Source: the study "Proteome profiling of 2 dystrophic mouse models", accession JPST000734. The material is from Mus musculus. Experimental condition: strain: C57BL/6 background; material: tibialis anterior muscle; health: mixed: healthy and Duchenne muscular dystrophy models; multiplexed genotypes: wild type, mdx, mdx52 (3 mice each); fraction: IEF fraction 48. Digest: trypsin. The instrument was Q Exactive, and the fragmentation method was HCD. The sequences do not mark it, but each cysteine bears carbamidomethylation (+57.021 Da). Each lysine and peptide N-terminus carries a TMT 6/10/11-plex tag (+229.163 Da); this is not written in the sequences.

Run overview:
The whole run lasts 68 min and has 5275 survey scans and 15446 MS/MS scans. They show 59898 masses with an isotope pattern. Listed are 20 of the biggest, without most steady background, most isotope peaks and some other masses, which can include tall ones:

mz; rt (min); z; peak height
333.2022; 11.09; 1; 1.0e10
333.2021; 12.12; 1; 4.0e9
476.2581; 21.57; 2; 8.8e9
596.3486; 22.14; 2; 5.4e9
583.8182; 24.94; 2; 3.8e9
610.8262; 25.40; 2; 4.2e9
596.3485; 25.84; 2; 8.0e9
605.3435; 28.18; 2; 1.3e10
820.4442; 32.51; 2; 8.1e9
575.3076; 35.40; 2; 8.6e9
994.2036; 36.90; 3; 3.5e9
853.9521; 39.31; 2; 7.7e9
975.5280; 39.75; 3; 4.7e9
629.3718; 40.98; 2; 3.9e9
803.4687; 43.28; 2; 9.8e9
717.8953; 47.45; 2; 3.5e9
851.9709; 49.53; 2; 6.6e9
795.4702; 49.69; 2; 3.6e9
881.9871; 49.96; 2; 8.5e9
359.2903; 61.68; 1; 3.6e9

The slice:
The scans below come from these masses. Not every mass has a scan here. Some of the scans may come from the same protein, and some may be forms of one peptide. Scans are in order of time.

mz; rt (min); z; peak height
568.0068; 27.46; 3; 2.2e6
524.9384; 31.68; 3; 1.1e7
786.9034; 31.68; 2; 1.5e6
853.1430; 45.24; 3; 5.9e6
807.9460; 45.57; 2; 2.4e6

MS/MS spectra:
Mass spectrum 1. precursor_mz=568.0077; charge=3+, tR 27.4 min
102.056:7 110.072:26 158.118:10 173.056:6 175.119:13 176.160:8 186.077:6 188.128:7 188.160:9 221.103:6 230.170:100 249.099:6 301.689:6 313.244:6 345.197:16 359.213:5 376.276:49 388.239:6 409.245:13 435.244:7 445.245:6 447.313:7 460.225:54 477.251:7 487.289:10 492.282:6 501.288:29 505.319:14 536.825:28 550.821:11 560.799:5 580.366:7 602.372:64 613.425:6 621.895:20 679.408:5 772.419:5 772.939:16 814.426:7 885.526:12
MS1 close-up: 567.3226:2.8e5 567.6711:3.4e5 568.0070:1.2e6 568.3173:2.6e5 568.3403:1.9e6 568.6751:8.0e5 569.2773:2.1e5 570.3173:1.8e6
Possible peptides:
#1 DDKPSVPEK, probability 99%
Source protein: Xin actin-binding repeat-containing protein 2 (Xirp2, Q4U4S6)
Fragment assignments:
376.276  y1
505.319  y2
602.372  y3
301.689  y3++
885.526  y6
621.895  y7++
679.408  y8++
345.197  b1
460.225  b2
409.245  b3++
501.288  b5++
550.821  b6++
492.282  b5-H2O++
102.056  immonium E
230.170  intact tag

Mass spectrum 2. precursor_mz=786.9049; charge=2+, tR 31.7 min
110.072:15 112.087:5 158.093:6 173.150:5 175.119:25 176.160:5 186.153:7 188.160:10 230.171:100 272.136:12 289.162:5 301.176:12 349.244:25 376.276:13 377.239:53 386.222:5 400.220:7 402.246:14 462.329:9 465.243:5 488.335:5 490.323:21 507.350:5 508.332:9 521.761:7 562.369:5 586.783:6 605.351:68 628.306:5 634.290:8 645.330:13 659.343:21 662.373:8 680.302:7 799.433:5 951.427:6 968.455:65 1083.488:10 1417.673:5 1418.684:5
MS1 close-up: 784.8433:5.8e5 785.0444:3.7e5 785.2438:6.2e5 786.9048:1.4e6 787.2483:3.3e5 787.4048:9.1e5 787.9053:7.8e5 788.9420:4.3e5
Possible peptides:
#1 FLN[+0.9840]GHENEINR, probability 99%
Source protein: Xin actin-binding repeat-containing protein 2 (Xirp2, Q4U4S6)
Fragment assignments:
175.119  y1
289.162  y2
402.246  y3
645.330  y5
968.455  y8
1083.488  y9
377.239  b1
490.323  b2
605.351  b3
662.373  b4
799.433  b5
400.220  b5++
521.761  b7++
158.093  y1-NH3
272.136  y2-NH3
628.306  y5-NH3
951.427  y8-NH3
349.244  a1
462.329  a2
110.072  immonium H
112.087  immonium R-NH3
230.171  intact tag

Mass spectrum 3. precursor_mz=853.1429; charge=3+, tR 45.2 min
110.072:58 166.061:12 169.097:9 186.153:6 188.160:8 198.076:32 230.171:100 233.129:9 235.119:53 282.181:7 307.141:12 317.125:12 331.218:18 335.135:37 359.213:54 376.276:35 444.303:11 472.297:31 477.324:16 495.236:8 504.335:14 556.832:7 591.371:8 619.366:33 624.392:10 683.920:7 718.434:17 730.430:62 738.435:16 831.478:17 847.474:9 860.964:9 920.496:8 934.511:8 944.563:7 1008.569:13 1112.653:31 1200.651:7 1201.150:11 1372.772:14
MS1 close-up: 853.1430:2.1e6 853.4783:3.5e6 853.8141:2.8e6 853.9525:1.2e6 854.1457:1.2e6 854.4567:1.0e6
Possible peptides:
#1 EIFVSEEEKGNVNFTK, probability 99%
Source protein: Xin actin-binding repeat-containing protein 2 (Xirp2, Q4U4S6)
Fragment assignments:
376.276  y1
477.324  y2
624.392  y3
738.435  y4
1008.569  y7
920.496  y12++
359.213  b1
472.297  b2
619.366  b3
718.434  b4
934.511  b6
860.964  b11++
331.218  a1
444.303  a2
591.371  a3
847.474  parent-NH3+++
230.171  intact tag

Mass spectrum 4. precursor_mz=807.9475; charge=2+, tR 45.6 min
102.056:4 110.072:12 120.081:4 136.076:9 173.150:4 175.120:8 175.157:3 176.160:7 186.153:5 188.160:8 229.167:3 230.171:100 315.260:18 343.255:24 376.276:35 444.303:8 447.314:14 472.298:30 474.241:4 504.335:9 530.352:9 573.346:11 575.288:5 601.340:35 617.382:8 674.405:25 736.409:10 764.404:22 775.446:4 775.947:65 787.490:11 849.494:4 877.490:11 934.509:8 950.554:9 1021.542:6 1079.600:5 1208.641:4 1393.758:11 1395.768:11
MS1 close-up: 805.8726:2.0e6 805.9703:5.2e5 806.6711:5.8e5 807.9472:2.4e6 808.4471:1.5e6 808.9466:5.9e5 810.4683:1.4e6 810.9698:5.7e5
Possible peptides:
#1 LEEYLGSM[+15.9949]AK, probability 99%
Source protein: Exocyst complex component 7 (Exoc7, O35250)
Fragment assignments:
376.276  y1
447.314  y2
343.255  b1
472.298  b2
601.340  b3
764.404  b4
877.490  b5
934.509  b6
1021.542  b7
530.352  y3-CH4SO
617.382  y4-CH4SO
674.405  y5-CH4SO
787.490  y6-CH4SO
950.554  y7-CH4SO
1079.600  y8-CH4SO
1208.641  y9-CH4SO
315.260  a1
444.303  a2
573.346  a3
736.409  a4
849.494  a5
775.947  parent-CH4SO++
102.056  immonium E
136.076  immonium Y
230.171  intact tag

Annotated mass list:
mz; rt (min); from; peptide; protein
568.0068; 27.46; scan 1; DDKPSVPEK; Xirp2
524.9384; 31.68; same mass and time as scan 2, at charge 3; FLN[+0.9840]GHENEINR; Xirp2
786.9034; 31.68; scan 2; FLN[+0.9840]GHENEINR; Xirp2
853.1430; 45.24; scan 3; EIFVSEEEKGNVNFTK; Xirp2
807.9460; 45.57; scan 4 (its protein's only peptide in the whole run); LEEYLGSM[+15.9949]AK; Exoc7 (rests on one peptide)

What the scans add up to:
- Scans 1, 2 and 3: 3 peptides of Xin actin-binding repeat-containing protein 2 (Xirp2, Q4U4S6). These scans cover residues 1393-1408, 2501-2509 and 3064-3074 of its 3784 residues.